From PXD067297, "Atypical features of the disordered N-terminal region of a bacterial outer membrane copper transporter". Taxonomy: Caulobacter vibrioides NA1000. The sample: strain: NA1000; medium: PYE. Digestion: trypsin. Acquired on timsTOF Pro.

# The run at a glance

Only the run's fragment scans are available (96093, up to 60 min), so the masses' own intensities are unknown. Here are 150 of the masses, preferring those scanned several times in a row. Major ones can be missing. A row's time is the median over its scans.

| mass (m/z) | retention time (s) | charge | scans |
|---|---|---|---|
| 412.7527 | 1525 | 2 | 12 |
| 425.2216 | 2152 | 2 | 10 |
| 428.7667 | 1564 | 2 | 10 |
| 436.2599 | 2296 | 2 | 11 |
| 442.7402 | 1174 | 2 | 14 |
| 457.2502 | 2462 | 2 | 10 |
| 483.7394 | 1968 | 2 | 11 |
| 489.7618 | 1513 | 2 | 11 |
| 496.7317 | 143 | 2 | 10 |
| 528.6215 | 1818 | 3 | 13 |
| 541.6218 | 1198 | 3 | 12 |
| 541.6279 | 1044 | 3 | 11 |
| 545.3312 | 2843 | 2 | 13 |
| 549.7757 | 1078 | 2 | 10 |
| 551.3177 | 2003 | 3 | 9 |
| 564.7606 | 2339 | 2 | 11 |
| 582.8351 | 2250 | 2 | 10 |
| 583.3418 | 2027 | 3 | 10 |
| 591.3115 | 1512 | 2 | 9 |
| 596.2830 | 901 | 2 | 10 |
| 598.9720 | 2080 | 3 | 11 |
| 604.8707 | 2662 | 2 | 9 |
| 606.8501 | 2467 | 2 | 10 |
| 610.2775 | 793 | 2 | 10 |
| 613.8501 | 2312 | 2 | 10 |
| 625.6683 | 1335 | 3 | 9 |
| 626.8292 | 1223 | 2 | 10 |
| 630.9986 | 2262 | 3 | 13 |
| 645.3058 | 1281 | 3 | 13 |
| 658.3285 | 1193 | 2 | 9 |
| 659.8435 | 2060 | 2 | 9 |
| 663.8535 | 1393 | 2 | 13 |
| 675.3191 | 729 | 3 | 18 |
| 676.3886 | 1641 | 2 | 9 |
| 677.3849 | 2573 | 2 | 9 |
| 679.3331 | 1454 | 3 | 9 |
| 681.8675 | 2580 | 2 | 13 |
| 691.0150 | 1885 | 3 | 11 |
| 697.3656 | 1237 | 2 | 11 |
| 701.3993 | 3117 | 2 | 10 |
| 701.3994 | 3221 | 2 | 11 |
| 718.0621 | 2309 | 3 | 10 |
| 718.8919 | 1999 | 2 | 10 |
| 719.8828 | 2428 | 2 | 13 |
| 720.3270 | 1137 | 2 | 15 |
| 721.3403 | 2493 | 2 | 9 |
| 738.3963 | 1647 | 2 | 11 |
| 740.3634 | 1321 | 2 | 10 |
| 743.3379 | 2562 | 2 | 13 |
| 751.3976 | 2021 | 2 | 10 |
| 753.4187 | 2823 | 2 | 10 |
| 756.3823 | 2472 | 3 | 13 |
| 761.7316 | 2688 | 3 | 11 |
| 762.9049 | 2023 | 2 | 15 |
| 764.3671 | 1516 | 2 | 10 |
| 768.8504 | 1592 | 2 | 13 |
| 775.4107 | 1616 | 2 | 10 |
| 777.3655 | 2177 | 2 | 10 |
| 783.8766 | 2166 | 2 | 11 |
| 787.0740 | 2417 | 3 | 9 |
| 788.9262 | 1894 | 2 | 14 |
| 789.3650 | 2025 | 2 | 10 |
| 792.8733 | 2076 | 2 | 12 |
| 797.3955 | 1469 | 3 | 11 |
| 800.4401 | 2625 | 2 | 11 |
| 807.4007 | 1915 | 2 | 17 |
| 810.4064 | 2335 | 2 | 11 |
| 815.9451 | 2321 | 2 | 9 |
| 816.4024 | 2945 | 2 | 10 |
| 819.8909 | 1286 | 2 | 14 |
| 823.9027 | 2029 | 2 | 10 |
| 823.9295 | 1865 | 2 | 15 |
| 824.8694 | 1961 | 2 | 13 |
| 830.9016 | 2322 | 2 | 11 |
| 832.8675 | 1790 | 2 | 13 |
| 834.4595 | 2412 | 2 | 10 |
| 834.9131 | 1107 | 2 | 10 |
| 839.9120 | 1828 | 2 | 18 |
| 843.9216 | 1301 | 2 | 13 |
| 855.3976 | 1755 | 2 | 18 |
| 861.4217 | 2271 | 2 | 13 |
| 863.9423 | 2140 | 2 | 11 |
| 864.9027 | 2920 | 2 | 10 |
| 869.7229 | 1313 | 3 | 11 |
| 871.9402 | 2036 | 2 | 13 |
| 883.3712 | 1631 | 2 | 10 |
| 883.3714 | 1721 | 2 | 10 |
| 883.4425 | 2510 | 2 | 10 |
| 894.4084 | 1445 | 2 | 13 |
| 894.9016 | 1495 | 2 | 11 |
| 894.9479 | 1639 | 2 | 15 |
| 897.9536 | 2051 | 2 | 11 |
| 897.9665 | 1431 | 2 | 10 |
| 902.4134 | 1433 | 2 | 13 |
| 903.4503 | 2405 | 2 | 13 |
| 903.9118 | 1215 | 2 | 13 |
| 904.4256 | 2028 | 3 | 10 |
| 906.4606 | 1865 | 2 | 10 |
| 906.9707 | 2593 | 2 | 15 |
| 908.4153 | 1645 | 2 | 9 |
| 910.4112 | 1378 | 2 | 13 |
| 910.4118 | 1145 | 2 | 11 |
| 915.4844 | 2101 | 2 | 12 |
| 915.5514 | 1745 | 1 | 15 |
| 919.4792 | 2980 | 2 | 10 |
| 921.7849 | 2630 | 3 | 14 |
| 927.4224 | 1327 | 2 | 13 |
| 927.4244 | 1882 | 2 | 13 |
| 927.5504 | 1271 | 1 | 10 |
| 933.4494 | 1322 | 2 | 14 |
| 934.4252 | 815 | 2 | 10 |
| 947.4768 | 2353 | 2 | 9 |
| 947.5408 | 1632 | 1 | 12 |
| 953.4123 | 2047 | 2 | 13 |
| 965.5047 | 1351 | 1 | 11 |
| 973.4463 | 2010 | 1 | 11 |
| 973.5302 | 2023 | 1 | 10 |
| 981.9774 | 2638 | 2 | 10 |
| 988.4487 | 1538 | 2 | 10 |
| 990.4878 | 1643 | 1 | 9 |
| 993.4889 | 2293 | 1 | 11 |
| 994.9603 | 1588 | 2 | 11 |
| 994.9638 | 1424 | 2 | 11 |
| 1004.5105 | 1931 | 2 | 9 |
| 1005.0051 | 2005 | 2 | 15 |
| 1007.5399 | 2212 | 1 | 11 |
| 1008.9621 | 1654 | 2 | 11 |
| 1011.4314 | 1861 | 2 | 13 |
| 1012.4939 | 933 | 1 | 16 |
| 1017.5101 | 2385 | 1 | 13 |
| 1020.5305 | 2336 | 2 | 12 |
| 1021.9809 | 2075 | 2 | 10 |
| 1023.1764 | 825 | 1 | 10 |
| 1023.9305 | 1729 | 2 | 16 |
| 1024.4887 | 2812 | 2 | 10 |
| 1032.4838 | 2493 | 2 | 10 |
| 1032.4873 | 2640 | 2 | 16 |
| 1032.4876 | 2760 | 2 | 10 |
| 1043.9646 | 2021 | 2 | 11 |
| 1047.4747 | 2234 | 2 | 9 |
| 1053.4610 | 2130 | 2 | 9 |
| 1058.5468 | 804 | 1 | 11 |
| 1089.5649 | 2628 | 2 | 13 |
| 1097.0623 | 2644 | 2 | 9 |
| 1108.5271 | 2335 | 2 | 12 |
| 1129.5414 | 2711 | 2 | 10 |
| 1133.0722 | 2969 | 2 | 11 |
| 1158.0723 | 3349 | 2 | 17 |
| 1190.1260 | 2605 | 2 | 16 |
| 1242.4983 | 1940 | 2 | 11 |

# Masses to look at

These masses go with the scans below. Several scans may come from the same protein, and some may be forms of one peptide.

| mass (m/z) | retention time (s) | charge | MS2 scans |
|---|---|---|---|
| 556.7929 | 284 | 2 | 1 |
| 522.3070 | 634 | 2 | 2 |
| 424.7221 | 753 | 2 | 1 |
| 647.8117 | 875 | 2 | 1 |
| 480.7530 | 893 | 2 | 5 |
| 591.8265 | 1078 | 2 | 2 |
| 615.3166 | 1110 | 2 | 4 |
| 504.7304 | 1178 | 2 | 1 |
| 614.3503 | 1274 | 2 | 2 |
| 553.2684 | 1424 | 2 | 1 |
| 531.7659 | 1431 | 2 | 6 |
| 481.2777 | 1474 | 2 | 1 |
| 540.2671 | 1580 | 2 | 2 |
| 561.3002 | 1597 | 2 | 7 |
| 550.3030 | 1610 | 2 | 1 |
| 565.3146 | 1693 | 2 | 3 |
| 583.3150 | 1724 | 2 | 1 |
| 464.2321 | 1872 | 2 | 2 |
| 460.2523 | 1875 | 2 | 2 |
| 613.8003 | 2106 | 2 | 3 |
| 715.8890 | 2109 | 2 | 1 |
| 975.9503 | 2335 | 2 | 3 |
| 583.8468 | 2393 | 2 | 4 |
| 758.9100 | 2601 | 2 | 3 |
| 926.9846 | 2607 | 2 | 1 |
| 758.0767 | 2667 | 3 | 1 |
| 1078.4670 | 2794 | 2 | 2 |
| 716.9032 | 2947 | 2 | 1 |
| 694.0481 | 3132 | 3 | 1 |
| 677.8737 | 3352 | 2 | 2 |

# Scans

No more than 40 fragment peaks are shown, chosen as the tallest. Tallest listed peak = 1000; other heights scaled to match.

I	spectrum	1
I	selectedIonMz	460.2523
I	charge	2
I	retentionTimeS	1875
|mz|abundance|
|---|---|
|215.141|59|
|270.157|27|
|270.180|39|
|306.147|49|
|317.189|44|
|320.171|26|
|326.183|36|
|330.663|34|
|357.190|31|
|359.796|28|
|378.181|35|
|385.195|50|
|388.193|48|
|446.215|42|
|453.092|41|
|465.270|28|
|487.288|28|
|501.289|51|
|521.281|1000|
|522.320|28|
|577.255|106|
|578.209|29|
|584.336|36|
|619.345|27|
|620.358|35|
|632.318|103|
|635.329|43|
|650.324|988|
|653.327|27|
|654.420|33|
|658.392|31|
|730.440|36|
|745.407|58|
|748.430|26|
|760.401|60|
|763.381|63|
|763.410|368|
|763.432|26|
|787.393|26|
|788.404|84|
Likeliest peptide: GVLEGFAAR - 0.99
Peak labels: 270.180 is b3; 317.189 is y3; 521.281 is y5; 632.318 is y6-H2O; 650.324 is y6; 763.410 is y7

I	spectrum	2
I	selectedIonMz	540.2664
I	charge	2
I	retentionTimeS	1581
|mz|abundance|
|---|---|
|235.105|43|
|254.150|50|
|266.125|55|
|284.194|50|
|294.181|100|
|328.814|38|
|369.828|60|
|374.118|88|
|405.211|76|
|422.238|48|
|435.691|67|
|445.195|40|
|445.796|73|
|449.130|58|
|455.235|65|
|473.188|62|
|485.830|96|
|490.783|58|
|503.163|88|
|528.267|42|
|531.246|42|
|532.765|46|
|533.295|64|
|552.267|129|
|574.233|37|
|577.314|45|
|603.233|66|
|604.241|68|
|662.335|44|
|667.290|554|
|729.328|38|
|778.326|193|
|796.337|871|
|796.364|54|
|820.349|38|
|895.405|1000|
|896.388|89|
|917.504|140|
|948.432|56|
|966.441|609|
Likeliest peptide: LAVEDEEFK - 0.99
Peak labels: 284.194 is b3; 294.181 is y2; 374.118 is internal EDE; 405.211 is y3-H2O; 473.188 is internal VEDE; 503.163 is internal EDEE; 528.267 is b5; 552.267 is y4; 667.290 is y5; 778.326 is y6-H2O; 796.337 is y6; 895.405 is y7; 948.432 is y8-H2O; 966.441 is y8

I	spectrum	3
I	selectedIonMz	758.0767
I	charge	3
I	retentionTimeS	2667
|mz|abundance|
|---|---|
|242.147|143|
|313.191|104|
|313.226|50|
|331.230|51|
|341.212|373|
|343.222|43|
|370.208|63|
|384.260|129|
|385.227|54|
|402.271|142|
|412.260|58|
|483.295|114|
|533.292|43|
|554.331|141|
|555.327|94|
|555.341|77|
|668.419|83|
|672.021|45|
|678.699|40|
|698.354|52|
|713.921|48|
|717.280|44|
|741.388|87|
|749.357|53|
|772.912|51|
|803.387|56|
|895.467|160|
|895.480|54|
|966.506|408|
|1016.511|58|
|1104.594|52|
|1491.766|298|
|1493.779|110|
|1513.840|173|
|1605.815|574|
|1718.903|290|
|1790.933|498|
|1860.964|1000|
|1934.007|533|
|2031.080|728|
Likeliest peptide: GAIVAAALNPYQDKETLDALAK - 0.90
Peak labels: 242.147 is b3; 313.226 is y3-H2O; 331.230 is y3; 341.212 is b4; 370.208 is internal AALN; 384.260 is y4-H2O; 402.271 is y4; 412.260 is b5; 483.295 is b6; 554.331 is b7; 698.354 is b14-NH3++; 895.467 is y16++; 966.506 is y18++; 1491.766 is y13; 1605.815 is y14; 1718.903 is y15; 1860.964 is y17; 2031.080 is y19

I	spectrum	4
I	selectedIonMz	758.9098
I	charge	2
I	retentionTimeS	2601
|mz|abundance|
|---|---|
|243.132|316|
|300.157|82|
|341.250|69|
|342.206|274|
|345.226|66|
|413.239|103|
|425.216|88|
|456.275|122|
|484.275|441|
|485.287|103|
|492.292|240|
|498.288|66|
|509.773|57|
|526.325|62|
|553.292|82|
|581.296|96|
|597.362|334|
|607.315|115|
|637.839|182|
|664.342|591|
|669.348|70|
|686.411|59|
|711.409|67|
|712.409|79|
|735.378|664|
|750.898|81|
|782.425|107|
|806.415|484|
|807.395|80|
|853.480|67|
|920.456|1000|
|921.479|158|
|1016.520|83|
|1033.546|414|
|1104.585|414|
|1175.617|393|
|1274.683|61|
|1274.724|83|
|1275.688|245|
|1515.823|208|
Likeliest peptide: IEVAALNAAGDFVAR - 0.99
Peak labels: 243.132 is b2; 300.157 is internal EVA; 342.206 is b3; 345.226 is y3; 413.239 is b4; 484.275 is b5; 492.292 is y4; 597.362 is b6; 607.315 is y5; 637.839 is y13++; 664.342 is y6; 711.409 is b7; 735.378 is y7; 806.415 is y8; 853.480 is b9; 920.456 is y9; 1016.520 is y10-NH3; 1033.546 is y10; 1104.585 is y11; 1175.617 is y12; 1274.683 is y13

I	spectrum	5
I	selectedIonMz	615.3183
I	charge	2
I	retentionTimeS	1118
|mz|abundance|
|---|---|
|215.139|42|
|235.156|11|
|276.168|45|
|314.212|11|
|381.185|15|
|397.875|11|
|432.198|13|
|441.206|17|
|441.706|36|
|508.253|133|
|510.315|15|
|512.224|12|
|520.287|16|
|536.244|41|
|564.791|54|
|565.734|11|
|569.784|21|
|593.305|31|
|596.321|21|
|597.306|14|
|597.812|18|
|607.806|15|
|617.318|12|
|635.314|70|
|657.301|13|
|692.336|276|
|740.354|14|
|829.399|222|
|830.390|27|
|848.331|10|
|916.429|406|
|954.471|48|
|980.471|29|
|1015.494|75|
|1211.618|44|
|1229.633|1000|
Likeliest peptide: TLVSHGVMETR - 0.99
Peak labels: 215.139 is b2; 276.168 is y2; 314.212 is b3; 381.185 is internal VSHG; 508.253 is y9++; 520.287 is b5-H2O; 536.244 is y4; 564.791 is y10++; 617.318 is y5-H2O; 635.314 is y5; 692.336 is y6; 829.399 is y7; 916.429 is y8; 954.471 is b9; 1015.494 is y9; 1229.633 is precursor

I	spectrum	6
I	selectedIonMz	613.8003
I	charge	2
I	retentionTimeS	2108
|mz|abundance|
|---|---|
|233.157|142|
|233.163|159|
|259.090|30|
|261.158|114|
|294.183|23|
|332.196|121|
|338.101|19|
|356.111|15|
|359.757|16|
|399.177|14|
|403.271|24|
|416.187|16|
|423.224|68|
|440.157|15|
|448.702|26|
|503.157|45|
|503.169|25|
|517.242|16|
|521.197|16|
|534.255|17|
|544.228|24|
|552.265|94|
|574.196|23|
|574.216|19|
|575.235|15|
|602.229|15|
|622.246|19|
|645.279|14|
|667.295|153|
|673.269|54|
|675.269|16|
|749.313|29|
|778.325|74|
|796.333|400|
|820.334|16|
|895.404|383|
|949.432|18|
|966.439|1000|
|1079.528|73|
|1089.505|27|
Compared with scan 2, the neutral mass is about 147.07 Da heavier. Shared peaks include that scan's y2, y4, y5, y6, y7 and y8.
Likeliest peptide: FLAVEDEEFK - 0.99
Peak labels: 233.163 is a2; 259.090 is internal EE; 261.158 is b2; 294.183 is y2; 332.196 is b3; 423.224 is y3; 534.255 is y4-H2O; 552.265 is y4; 667.295 is y5; 778.325 is y6-H2O; 796.333 is y6; 895.404 is y7; 966.439 is y8; 1079.528 is y9

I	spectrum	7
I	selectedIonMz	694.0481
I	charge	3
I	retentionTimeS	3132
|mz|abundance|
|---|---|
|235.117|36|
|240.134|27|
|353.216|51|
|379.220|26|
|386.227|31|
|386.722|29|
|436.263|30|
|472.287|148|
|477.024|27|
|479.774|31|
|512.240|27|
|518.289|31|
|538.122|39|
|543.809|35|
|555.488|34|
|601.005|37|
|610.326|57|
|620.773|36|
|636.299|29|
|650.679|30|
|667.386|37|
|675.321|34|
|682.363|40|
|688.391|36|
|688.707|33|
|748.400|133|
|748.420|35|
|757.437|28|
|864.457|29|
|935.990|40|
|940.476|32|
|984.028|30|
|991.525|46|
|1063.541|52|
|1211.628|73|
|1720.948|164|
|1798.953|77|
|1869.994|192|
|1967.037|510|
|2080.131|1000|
Likeliest peptide: LPAAIAPHVFSDIFETPVR - 0.99
Peak labels: 240.134 is internal PAA; 353.216 is b4; 386.227 is b8++; 472.287 is y4; 543.809 is b11-H2O++; 610.326 is b12++; 748.400 is y6; 864.457 is y15++; 984.028 is y18++; 1063.541 is y9; 1798.953 is y16; 1869.994 is y17; 1967.037 is y18; 2080.131 is precursor

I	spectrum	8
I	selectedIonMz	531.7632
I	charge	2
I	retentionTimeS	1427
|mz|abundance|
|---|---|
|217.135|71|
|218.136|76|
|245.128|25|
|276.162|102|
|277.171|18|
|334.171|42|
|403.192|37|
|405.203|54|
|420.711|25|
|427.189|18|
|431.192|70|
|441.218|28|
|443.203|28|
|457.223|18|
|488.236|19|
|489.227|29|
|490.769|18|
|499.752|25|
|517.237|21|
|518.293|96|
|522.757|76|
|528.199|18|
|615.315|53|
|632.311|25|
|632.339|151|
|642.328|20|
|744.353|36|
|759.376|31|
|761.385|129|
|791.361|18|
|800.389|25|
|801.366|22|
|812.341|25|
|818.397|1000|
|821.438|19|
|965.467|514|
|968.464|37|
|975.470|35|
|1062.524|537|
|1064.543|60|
Likeliest peptide: PFGENLETR - 0.99
Peak labels: 217.135 is a2; 245.128 is b2; 276.162 is y2; 405.203 is y3; 431.192 is b4; 518.293 is y4; 522.757 is precursor-H2O++; 528.199 is b5-NH3; 615.315 is y5-NH3; 632.339 is y5; 744.353 is y6-NH3; 761.385 is y6; 800.389 is y7-H2O; 801.366 is y7-NH3; 818.397 is y7; 965.467 is y8; 1062.524 is precursor

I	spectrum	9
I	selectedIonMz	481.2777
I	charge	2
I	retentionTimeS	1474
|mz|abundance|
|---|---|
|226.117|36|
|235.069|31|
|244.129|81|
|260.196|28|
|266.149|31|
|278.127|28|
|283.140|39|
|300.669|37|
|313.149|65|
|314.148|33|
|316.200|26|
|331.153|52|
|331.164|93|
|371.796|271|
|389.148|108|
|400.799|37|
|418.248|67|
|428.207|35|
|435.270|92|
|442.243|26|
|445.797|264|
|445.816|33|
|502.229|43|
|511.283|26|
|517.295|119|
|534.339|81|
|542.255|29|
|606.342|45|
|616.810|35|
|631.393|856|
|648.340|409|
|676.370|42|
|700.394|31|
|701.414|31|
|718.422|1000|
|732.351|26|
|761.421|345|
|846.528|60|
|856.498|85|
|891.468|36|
Likeliest peptide: DKSPVLFR - 0.99
Peak labels: 226.117 is b2-H2O; 244.129 is b2; 313.149 is b3-H2O; 316.200 is y5++; 331.164 is b3; 418.248 is y3-NH3; 428.207 is b4; 435.270 is y3; 534.339 is y4; 631.393 is y5; 718.422 is y6; 846.528 is y7

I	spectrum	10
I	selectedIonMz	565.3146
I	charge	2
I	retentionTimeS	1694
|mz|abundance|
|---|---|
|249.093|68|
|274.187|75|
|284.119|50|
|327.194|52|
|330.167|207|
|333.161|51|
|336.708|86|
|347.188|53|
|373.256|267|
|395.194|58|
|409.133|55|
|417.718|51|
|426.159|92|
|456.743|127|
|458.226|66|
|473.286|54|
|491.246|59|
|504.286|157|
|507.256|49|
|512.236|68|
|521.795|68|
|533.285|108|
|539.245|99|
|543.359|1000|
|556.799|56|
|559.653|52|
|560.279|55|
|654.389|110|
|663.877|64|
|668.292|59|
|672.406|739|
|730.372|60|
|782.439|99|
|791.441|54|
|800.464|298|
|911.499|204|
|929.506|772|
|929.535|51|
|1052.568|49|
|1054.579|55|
Likeliest peptide: SLEQEGLVVR - 0.99
Peak labels: 274.187 is y2; 330.167 is b3; 336.708 is y6++; 373.256 is y3; 456.743 is y8-NH3++; 458.226 is b4; 521.795 is y9++; 543.359 is y5; 556.799 is precursor-NH3++; 654.389 is y6-H2O; 672.406 is y6; 800.464 is y7; 911.499 is y8-H2O; 929.506 is y8

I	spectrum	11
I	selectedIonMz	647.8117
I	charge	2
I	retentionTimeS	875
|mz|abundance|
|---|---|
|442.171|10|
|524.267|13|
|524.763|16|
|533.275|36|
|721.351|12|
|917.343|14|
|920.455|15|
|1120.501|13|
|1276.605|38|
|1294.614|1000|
Likeliest peptide: NDQTVGSDFRR - 0.60 / something else - 0.40
Peak labels: 524.267 is y9-H2O++; 524.763 is y9-NH3++; 533.275 is y9++; 920.455 is y8-NH3; 1120.501 is b10; 1294.614 is precursor

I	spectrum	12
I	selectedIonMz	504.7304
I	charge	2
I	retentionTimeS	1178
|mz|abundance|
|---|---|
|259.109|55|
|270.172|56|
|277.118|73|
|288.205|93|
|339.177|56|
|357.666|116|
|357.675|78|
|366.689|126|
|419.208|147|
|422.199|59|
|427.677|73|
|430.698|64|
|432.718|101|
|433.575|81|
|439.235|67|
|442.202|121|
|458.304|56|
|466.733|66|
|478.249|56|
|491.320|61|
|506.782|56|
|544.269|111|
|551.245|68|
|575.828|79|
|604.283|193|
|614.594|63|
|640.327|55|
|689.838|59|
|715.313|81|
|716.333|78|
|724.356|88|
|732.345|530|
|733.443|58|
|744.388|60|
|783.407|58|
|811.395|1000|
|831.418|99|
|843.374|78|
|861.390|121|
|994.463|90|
Likeliest peptide: FEQWQDR - 0.95
Peak labels: 259.109 is b2-H2O; 277.118 is b2; 357.666 is y5-H2O++; 604.283 is y4; 715.313 is y5-NH3; 732.345 is y5; 843.374 is y6-H2O; 861.390 is y6

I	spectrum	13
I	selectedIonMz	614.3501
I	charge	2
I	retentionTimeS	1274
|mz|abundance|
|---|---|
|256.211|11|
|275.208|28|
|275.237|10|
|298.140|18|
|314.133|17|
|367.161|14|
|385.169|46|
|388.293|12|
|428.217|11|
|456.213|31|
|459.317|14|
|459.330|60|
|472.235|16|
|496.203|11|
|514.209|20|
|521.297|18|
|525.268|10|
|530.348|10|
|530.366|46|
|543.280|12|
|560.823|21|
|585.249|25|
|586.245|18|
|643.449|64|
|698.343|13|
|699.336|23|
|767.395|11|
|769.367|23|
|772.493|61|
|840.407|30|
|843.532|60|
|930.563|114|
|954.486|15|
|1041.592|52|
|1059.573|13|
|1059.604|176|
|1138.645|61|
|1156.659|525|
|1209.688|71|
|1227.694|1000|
Likeliest peptide: APESAEIAALKK - 0.99
Peak labels: 275.208 is y2; 298.140 is b3; 314.133 is internal PES; 367.161 is b4-H2O; 385.169 is b4; 388.293 is y3; 428.217 is a5; 456.213 is b5; 459.330 is y4; 521.297 is y10-H2O++; 530.366 is y5; 585.249 is b6; 643.449 is y6; 698.343 is b7; 769.367 is b8; 772.493 is y7; 840.407 is b9; 843.532 is y8; 930.563 is y9; 1041.592 is y10-H2O; 1059.604 is y10; 1138.645 is y11-H2O; 1156.659 is y11; 1227.694 is precursor

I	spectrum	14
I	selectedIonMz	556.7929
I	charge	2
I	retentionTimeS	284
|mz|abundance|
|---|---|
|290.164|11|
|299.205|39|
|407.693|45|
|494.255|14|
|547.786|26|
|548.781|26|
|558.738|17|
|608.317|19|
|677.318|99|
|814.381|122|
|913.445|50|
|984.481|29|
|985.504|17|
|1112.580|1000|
Likeliest peptide: KAVHGDSSGVR - 0.99
Peak labels: 299.205 is b3; 407.693 is y8++; 547.786 is precursor-H2O++; 608.317 is b6; 677.318 is y7; 814.381 is y8; 913.445 is y9; 984.481 is y10; 1112.580 is precursor

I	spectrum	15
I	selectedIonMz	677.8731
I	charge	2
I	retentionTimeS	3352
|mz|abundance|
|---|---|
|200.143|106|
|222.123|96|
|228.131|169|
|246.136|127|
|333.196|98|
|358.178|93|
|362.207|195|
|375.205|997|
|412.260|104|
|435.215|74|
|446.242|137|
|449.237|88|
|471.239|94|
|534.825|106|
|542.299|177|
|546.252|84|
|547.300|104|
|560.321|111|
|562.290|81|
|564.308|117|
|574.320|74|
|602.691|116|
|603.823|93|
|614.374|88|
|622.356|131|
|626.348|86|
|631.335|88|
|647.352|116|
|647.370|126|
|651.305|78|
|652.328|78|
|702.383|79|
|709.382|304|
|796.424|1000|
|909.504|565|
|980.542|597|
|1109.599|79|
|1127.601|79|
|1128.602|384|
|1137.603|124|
Likeliest peptide: NLFALSSLFTNK - 0.99
Peak labels: 200.143 is a2; 228.131 is b2; 358.178 is b3-NH3; 362.207 is y3; 375.205 is b3; 446.242 is b4; 449.237 is internal SLFT; 542.299 is b5-NH3; 564.308 is y10++; 622.356 is y5; 709.382 is y6; 796.424 is y7; 909.504 is y8; 980.542 is y9; 1109.599 is y10-H2O; 1127.601 is y10

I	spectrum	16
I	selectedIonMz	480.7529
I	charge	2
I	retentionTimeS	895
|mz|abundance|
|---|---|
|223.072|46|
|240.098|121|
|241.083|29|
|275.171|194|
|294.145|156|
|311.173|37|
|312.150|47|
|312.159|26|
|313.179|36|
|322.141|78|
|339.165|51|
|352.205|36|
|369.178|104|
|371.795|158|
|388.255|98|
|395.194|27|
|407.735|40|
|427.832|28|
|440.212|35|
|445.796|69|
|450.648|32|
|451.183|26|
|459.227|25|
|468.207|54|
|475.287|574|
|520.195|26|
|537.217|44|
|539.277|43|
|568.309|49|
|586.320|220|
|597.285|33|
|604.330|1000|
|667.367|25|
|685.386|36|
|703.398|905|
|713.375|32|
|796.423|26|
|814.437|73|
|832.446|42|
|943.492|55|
Likeliest peptide: EQVESLGAK - 0.99
Peak labels: 240.098 is b2-H2O; 241.083 is b2-NH3; 275.171 is y3; 339.165 is b3-H2O; 352.205 is y7++; 388.255 is y4; 468.207 is b4-H2O; 475.287 is y5; 586.320 is y6-H2O; 604.330 is y6; 685.386 is y7-H2O; 703.398 is y7; 814.437 is y8-NH3

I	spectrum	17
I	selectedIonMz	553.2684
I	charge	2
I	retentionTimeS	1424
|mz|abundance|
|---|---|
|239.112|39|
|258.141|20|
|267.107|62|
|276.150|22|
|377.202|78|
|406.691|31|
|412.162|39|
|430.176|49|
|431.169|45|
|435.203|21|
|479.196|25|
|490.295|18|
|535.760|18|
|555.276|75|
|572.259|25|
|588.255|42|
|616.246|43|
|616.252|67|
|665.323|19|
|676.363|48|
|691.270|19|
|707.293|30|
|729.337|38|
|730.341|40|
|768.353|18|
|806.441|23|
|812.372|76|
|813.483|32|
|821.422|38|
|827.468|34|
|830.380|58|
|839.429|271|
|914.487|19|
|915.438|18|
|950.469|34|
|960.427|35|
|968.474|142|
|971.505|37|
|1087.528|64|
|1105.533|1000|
Likeliest peptide: HEYWLTEK - 0.99
Peak labels: 239.112 is a2; 258.141 is y2-H2O; 267.107 is b2; 276.150 is y2; 377.202 is y3; 406.691 is b6-H2O++; 412.162 is b3-H2O; 430.176 is b3; 479.196 is internal EYW; 490.295 is y4; 588.255 is a4; 616.252 is b4; 676.363 is y5; 729.337 is b5; 812.372 is b6-H2O; 821.422 is y6-H2O; 830.380 is b6; 839.429 is y6; 950.469 is y7-H2O; 968.474 is y7; 1105.533 is precursor

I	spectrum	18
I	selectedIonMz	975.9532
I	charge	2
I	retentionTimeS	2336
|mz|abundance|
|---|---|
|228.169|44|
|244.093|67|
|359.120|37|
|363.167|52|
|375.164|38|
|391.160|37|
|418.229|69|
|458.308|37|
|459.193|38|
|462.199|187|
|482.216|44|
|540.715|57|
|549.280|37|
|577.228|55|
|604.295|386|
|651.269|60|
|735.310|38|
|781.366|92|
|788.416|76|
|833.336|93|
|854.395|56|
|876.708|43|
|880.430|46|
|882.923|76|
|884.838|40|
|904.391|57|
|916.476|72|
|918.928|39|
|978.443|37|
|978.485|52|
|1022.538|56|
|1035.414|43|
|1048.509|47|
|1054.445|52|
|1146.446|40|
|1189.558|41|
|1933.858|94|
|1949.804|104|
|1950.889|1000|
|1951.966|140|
Likeliest peptide: DAGFAN[+0.9840]GQAAMQAIGEGDVK - 0.98
Peak labels: 228.169 is y2-H2O; 244.093 is b3; 359.120 is internal GEGD; 363.167 is a4; 391.160 is b4; 418.229 is y4; 462.199 is b5; 577.228 is b6; 604.295 is y6; 788.416 is y8; 833.336 is b9; 854.395 is y17++; 882.923 is y18++; 904.391 is b10; 916.476 is y9; 1035.414 is b11; 1146.446 is b12-NH3; 1950.889 is precursor

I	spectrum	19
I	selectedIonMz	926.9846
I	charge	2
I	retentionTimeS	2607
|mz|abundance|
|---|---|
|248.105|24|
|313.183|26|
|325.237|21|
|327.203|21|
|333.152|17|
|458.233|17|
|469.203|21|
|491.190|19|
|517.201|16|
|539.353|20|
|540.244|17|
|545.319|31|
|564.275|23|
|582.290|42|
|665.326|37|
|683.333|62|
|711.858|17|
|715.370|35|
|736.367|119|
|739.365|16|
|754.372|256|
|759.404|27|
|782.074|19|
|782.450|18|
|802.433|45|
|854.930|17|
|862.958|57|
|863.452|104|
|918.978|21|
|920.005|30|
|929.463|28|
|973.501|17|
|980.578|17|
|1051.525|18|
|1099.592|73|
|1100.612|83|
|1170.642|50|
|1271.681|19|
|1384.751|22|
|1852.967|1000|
Likeliest peptide: AGPQDLTAPTVGEALDAVK - 0.90
Peak labels: 469.203 is b5; 545.319 is y5; 564.275 is b6-H2O; 582.290 is b6; 665.326 is b7-H2O; 683.333 is b7; 736.367 is b8-H2O; 754.372 is b8; 802.433 is y8; 862.958 is y17++; 1051.525 is b11; 1099.592 is y11; 1170.642 is y12; 1271.681 is y13; 1384.751 is y14; 1852.967 is precursor

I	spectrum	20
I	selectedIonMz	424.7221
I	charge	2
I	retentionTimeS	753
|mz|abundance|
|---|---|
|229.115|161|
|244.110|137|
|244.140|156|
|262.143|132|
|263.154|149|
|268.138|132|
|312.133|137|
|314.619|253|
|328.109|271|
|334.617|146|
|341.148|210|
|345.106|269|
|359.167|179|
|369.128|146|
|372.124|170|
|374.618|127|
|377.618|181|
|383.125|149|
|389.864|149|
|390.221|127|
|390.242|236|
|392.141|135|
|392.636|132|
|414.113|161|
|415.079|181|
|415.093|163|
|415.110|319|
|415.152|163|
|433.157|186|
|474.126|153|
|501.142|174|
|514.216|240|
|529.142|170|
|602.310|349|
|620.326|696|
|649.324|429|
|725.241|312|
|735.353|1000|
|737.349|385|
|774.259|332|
Likeliest peptide: LDETSVGK - 0.90
Peak labels: 229.115 is b2; 359.167 is y7-H2O++; 390.242 is y4; 433.157 is internal DETS; 602.310 is y6-H2O; 620.326 is y6; 735.353 is y7

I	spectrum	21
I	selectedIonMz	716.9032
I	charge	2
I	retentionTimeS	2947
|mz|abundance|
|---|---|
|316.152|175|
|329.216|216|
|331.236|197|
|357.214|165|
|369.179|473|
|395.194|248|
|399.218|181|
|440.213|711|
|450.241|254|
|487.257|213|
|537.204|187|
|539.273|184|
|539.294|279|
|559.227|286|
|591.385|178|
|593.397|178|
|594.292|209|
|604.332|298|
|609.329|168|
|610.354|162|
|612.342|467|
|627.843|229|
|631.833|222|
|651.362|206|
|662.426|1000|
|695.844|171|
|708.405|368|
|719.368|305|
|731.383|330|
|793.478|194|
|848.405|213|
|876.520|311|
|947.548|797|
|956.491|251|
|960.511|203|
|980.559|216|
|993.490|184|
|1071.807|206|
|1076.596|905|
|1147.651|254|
Likeliest peptide: LTAAEADVALFALK - 0.99
Peak labels: 331.236 is y3; 357.214 is b4; 539.273 is b6-H2O; 591.385 is y5; 651.362 is y13-H2O++; 662.426 is y6; 708.405 is precursor-NH3++; 876.520 is y8; 947.548 is y9; 1076.596 is y10; 1147.651 is y11

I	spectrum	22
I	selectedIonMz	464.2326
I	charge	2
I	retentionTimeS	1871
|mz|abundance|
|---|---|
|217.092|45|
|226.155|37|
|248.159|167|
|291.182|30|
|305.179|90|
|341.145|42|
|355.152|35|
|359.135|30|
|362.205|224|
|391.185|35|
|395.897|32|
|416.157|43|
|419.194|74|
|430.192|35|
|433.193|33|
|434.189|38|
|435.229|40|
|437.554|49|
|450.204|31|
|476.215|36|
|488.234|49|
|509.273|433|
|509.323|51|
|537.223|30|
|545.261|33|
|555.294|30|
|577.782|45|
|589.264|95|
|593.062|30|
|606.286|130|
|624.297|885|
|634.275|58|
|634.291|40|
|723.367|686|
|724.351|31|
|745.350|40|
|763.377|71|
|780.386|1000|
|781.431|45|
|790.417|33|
Likeliest peptide: FGVDFGGTK - 0.99
Peak labels: 248.159 is y2; 305.179 is y3; 362.205 is y4; 419.194 is b4; 509.273 is y5; 606.286 is y6-H2O; 624.297 is y6; 723.367 is y7; 780.386 is y8

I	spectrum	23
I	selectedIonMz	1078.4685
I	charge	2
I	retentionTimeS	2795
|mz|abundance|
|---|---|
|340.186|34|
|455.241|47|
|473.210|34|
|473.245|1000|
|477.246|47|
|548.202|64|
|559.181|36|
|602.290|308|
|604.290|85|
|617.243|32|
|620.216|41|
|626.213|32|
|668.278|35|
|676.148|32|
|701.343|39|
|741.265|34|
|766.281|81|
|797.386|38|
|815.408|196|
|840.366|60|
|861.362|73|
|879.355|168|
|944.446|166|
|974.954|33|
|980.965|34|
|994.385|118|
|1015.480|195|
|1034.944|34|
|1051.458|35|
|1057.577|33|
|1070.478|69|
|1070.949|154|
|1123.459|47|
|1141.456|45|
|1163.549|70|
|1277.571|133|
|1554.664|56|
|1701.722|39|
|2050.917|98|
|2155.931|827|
Likeliest peptide: SAMEESMLDFAENVEPNSR - 0.99
Peak labels: 455.241 is y4-H2O; 473.245 is y4; 548.202 is b5; 602.290 is y5; 766.281 is b7; 797.386 is y7-H2O; 815.408 is y7; 861.362 is b8-H2O; 879.355 is b8; 944.446 is y8; 994.385 is b9; 1015.480 is y9; 1034.944 is y18++; 1123.459 is b10-H2O; 1141.456 is b10; 1277.571 is y11; 1554.664 is b14; 2050.917 is y18-H2O; 2155.931 is precursor

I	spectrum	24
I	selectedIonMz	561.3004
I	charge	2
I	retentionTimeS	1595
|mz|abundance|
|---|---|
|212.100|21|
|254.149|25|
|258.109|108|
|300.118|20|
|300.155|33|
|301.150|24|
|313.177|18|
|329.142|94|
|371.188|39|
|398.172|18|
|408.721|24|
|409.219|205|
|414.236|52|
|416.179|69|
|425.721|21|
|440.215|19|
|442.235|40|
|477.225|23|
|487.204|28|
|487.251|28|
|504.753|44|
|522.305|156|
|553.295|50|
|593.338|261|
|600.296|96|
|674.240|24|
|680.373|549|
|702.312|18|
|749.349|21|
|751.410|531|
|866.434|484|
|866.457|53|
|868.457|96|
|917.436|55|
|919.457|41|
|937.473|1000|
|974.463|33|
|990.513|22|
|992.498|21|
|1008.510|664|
Likeliest peptide: IAADASALYAR - 0.99
Peak labels: 258.109 is internal AAD; 371.188 is b4; 409.219 is y3; 414.236 is a5; 442.235 is b5; 504.753 is y10++; 522.305 is y4; 593.338 is y5; 600.296 is b7; 680.373 is y6; 751.410 is y7; 866.434 is y8; 919.457 is y9-H2O; 937.473 is y9; 990.513 is y10-H2O; 1008.510 is y10

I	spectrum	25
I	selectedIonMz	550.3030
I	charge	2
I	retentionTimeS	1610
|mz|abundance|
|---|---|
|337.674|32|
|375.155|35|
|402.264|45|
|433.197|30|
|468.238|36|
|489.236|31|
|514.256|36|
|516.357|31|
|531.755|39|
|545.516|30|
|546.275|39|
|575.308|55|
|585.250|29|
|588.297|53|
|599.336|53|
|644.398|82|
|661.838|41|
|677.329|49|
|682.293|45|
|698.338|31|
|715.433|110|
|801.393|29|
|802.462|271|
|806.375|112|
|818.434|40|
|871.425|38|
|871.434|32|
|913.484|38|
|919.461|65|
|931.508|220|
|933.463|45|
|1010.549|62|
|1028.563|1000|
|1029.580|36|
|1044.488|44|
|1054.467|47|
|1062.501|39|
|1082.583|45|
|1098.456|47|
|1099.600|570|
Relative to scan 13, the neutral mass is about 128.09 Da lighter. Shared peaks include scan 13's b6 and b7. Shifted by that mass: that scan's y5 to 402.264 (y4 here), y7 to 644.398 (y6 here), y8 to 715.433 (y7 here), y9 to 802.462 (y8 here), y10 to 931.508 (y9 here).
Likeliest peptide: APESAEIAALK - 0.99
Peak labels: 402.264 is y4; 585.250 is b6; 644.398 is y6; 698.338 is b7; 715.433 is y7; 802.462 is y8; 913.484 is y9-H2O; 931.508 is y9; 1010.549 is y10-H2O; 1028.563 is y10; 1099.600 is precursor
Likely interfering peptide: SHHALGANSFIEDKDTGELR/4 at m/z 550.02, with 433.197 is b4; 546.275 is b5; 818.434 is y7; 933.463 is y8; 1062.501 is y9

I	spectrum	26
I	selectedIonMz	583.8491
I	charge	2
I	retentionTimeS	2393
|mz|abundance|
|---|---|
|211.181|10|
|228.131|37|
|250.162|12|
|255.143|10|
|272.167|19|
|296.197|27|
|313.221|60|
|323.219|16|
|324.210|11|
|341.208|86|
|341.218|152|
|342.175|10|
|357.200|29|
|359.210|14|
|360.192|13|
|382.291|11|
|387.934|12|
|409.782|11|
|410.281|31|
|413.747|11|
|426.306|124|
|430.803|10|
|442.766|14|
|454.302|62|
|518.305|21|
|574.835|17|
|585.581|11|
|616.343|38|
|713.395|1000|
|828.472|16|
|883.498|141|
Likeliest peptide: LGLGIPGSISPR - 0.99
Peak labels: 255.143 is y2-NH3; 272.167 is y2; 313.221 is a4; 341.218 is b4; 342.175 is y3-NH3; 357.200 is y7++; 359.210 is y3; 413.747 is y8++; 426.306 is a5; 454.302 is b5; 518.305 is y11-H2O++; 574.835 is precursor-H2O++; 616.343 is y6; 713.395 is y7; 883.498 is y9

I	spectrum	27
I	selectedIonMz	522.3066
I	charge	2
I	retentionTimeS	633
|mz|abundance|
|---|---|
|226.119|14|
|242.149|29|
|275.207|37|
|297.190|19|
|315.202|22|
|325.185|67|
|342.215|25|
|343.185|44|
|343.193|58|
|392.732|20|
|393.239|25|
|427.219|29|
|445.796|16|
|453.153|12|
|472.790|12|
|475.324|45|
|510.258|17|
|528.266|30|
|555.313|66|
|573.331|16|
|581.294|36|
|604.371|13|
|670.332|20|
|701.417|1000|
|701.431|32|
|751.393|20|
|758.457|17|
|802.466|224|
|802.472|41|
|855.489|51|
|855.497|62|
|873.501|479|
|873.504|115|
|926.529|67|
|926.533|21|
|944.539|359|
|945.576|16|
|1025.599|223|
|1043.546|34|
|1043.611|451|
Likeliest peptide: VAATPETVKK - 0.99
Peak labels: 242.149 is b3; 275.207 is y2; 315.202 is a4; 325.185 is b4-H2O; 343.193 is b4; 392.732 is y7-H2O++; 427.219 is internal PETV; 475.324 is y4; 555.313 is internal PETVK; 604.371 is y5; 701.417 is y6; 751.393 is b8-H2O; 802.466 is y7; 855.497 is y8-H2O; 873.504 is y8; 926.529 is y9-H2O; 944.539 is y9; 1043.611 is precursor

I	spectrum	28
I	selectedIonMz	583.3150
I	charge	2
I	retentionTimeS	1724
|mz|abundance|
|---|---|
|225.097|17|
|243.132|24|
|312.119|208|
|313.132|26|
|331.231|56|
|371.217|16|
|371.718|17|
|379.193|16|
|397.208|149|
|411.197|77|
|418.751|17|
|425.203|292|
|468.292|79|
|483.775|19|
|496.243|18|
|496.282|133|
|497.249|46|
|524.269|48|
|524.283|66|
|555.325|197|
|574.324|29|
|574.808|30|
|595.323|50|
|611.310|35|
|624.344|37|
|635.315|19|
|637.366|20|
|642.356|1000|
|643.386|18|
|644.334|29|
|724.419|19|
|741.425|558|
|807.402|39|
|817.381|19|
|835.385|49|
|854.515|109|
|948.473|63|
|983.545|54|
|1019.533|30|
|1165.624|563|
Likeliest peptide: [-17.0265]-QAELVSSHIAK - 0.99
Peak labels: 225.097 is internal SH; 243.132 is internal EL; 312.119 is b3; 331.231 is y3; 371.217 is y7++; 397.208 is a4; 411.197 is internal VSSH; 418.751 is y8-H2O++; 425.203 is b4; 468.292 is y4; 483.775 is y9-NH3++; 524.269 is b5; 555.325 is y5; 574.808 is precursor-NH3++; 611.310 is b6; 624.344 is y6-H2O; 642.356 is y6; 741.425 is y7; 807.402 is a8; 817.381 is b8-H2O; 835.385 is b8; 854.515 is y8; 948.473 is b9; 983.545 is y9; 1019.533 is b10; 1165.624 is precursor

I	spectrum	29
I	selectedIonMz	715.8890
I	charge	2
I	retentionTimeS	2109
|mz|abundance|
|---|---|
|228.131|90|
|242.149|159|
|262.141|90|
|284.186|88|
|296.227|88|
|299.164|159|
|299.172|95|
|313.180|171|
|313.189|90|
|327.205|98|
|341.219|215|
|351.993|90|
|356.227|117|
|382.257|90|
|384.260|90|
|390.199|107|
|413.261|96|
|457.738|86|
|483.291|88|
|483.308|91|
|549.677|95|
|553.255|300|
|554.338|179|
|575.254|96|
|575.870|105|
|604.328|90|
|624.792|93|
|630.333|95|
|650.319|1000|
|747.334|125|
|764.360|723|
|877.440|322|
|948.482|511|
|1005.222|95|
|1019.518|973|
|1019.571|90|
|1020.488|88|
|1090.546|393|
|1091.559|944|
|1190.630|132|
Compared with scan 3, the neutral mass is about 841.44 Da lighter. Shared peaks include that scan's b3, b4, b6 and b7. Shifted by that mass: scan 3's y13 to 650.319 (y5 here), y14 to 764.360 (y6 here), y15 to 877.440 (y7 here), y17 to 1019.518 (y9 here).
Likeliest peptide: GAIVAAALNPYQDK - 0.99
Peak labels: 242.149 is b3; 262.141 is y2; 299.172 is internal ALN; 313.189 is internal VAAA; 327.205 is internal AAAL; 341.219 is b4; 390.199 is y3; 483.291 is b6; 553.255 is y4; 554.338 is b7; 650.319 is y5; 747.334 is y6-NH3; 764.360 is y6; 877.440 is y7; 948.482 is y8; 1019.518 is y9; 1090.546 is y10

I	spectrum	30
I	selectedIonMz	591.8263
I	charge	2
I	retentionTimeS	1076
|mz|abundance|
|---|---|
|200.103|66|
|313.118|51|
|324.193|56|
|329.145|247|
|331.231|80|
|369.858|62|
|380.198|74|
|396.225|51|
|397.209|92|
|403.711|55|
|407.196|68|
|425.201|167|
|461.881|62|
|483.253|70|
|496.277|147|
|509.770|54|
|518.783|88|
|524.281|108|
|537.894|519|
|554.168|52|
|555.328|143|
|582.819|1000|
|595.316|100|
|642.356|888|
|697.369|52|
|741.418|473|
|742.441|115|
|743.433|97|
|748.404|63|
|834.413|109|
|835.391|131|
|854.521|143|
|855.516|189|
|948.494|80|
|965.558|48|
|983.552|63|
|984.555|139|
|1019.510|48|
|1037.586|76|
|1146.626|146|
Compared with scan 28, this peptide measures about 17.02 Da heavier. Shared peaks include that scan's y3, y5, y6, y7, y8 and y9. Shifted by that mass: scan 28's b3 to 329.145.
Likeliest peptide: QAELVSSHIAK - 0.99
Peak labels: 200.103 is b2; 329.145 is b3; 331.231 is y3; 425.201 is b4-NH3; 483.253 is b9++; 509.770 is b10-H2O++; 518.783 is b10++; 524.281 is b5-NH3; 555.328 is y5; 582.819 is precursor-H2O++; 642.356 is y6; 741.418 is y7; 834.413 is b8-H2O; 835.391 is b8-NH3; 854.521 is y8; 948.494 is b9-NH3; 965.558 is y9-H2O; 983.552 is y9; 1019.510 is b10-NH3

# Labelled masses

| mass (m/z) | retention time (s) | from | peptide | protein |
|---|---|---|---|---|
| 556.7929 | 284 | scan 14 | KAVHGDSSGVR | Glucokinase (A0A0H3CAT2) |
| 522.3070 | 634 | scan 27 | VAATPETVKK | NAD(P) transhydrogenase subunit alpha part 1 (A0A0H3CC88) |
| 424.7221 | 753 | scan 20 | LDETSVGK | Uncharacterized protein (A0A0H3CBW5) |
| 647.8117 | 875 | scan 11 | NDQTVGSDFRR (uncertain) | Uncharacterized protein (A0A0H3CBW5), if the peptide is right |
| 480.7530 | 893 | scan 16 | EQVESLGAK | NAD(P) transhydrogenase subunit alpha part 1 (A0A0H3CC88) |
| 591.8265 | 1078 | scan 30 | QAELVSSHIAK | NAD(P) transhydrogenase subunit alpha part 1 (A0A0H3CC88) |
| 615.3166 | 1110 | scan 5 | TLVSHGVMETR | MarR-family transcriptional regulator (A0A0H3C601) |
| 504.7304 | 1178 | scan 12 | FEQWQDR | MarR-family transcriptional regulator (A0A0H3C601) |
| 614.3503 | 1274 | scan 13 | APESAEIAALKK | NAD(P) transhydrogenase subunit alpha part 1 (A0A0H3CC88) |
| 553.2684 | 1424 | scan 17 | HEYWLTEK | MarR-family transcriptional regulator (A0A0H3C601) |
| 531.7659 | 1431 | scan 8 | PFGENLETR | Glucokinase (A0A0H3CAT2) |
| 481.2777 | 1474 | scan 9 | DKSPVLFR | MarR-family transcriptional regulator (A0A0H3C601) |
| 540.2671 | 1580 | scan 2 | LAVEDEEFK | NAD(P) transhydrogenase subunit alpha part 1 (A0A0H3CC88) |
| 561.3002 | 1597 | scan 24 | IAADASALYAR | NAD(P) transhydrogenase subunit alpha part 1 (A0A0H3CC88) |
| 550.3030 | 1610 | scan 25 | APESAEIAALK | NAD(P) transhydrogenase subunit alpha part 1 (A0A0H3CC88) |
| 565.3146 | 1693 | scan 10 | SLEQEGLVVR | vanR |
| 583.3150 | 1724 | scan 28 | [-17.0265]-QAELVSSHIAK | NAD(P) transhydrogenase subunit alpha part 1 (A0A0H3CC88) |
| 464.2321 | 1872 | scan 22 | FGVDFGGTK | Glucokinase (A0A0H3CAT2) |
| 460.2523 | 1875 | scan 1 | GVLEGFAAR | vanR |
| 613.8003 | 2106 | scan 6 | FLAVEDEEFK | NAD(P) transhydrogenase subunit alpha part 1 (A0A0H3CC88) |
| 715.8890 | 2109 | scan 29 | GAIVAAALNPYQDK | NAD(P) transhydrogenase subunit alpha part 1 (A0A0H3CC88) |
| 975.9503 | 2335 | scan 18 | DAGFAN[+0.9840]GQAAMQAIGEGDVK | Glucokinase (A0A0H3CAT2) |
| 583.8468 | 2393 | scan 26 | LGLGIPGSISPR | Glucokinase (A0A0H3CAT2) |
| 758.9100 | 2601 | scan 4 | IEVAALNAAGDFVAR | Glucokinase (A0A0H3CAT2) |
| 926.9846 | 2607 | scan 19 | AGPQDLTAPTVGEALDAVK | MarR-family transcriptional regulator (A0A0H3C601) |
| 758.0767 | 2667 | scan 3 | GAIVAAALNPYQDKETLDALAK | NAD(P) transhydrogenase subunit alpha part 1 (A0A0H3CC88) |
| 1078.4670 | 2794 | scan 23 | SAMEESMLDFAENVEPNSR | fdxB |
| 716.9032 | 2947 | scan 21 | LTAAEADVALFALK | HTH luxR-type domain-containing protein (A0A0H3CC44) |
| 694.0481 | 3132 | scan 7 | LPAAIAPHVFSDIFETPVR | Glucokinase (A0A0H3CAT2) |
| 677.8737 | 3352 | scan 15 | NLFALSSLFTNK | NAD(P) transhydrogenase subunit alpha part 1 (A0A0H3CC88) |

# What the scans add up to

- Scans 1 and 10: 2 peptides of Transcriptional regulator vanR (vanR, A0A0H3C9V9). These scans cover residues 53-62 and 86-94 of its 244 residues.
- Scans 2, 3, 6, 13, 15, 16, 24, 25, 27, 28, 29 and 30: 11 peptides of NAD(P) transhydrogenase subunit alpha part 1 (CCNA_03414, A0A0H3CC88). These scans cover residues 19-28, 79-112, 207-225, 245-255 and 326-348 of its 380 residues.
- Scans 4, 7, 8, 14, 18, 22 and 26: 7 peptides of Glucokinase (CCNA_02549, A0A0H3CAT2). These scans cover residues 4-27, 61-72, 88-96, 194-213 and 257-286 of its 296 residues.
- Scans 5, 9, 12, 17 and 19: 5 peptides of MarR-family transcriptional regulator (CCNA_00939, A0A0H3C601). These scans cover residues 40-46, 60-70, 79-86, 109-116 and 145-163 of its 167 residues.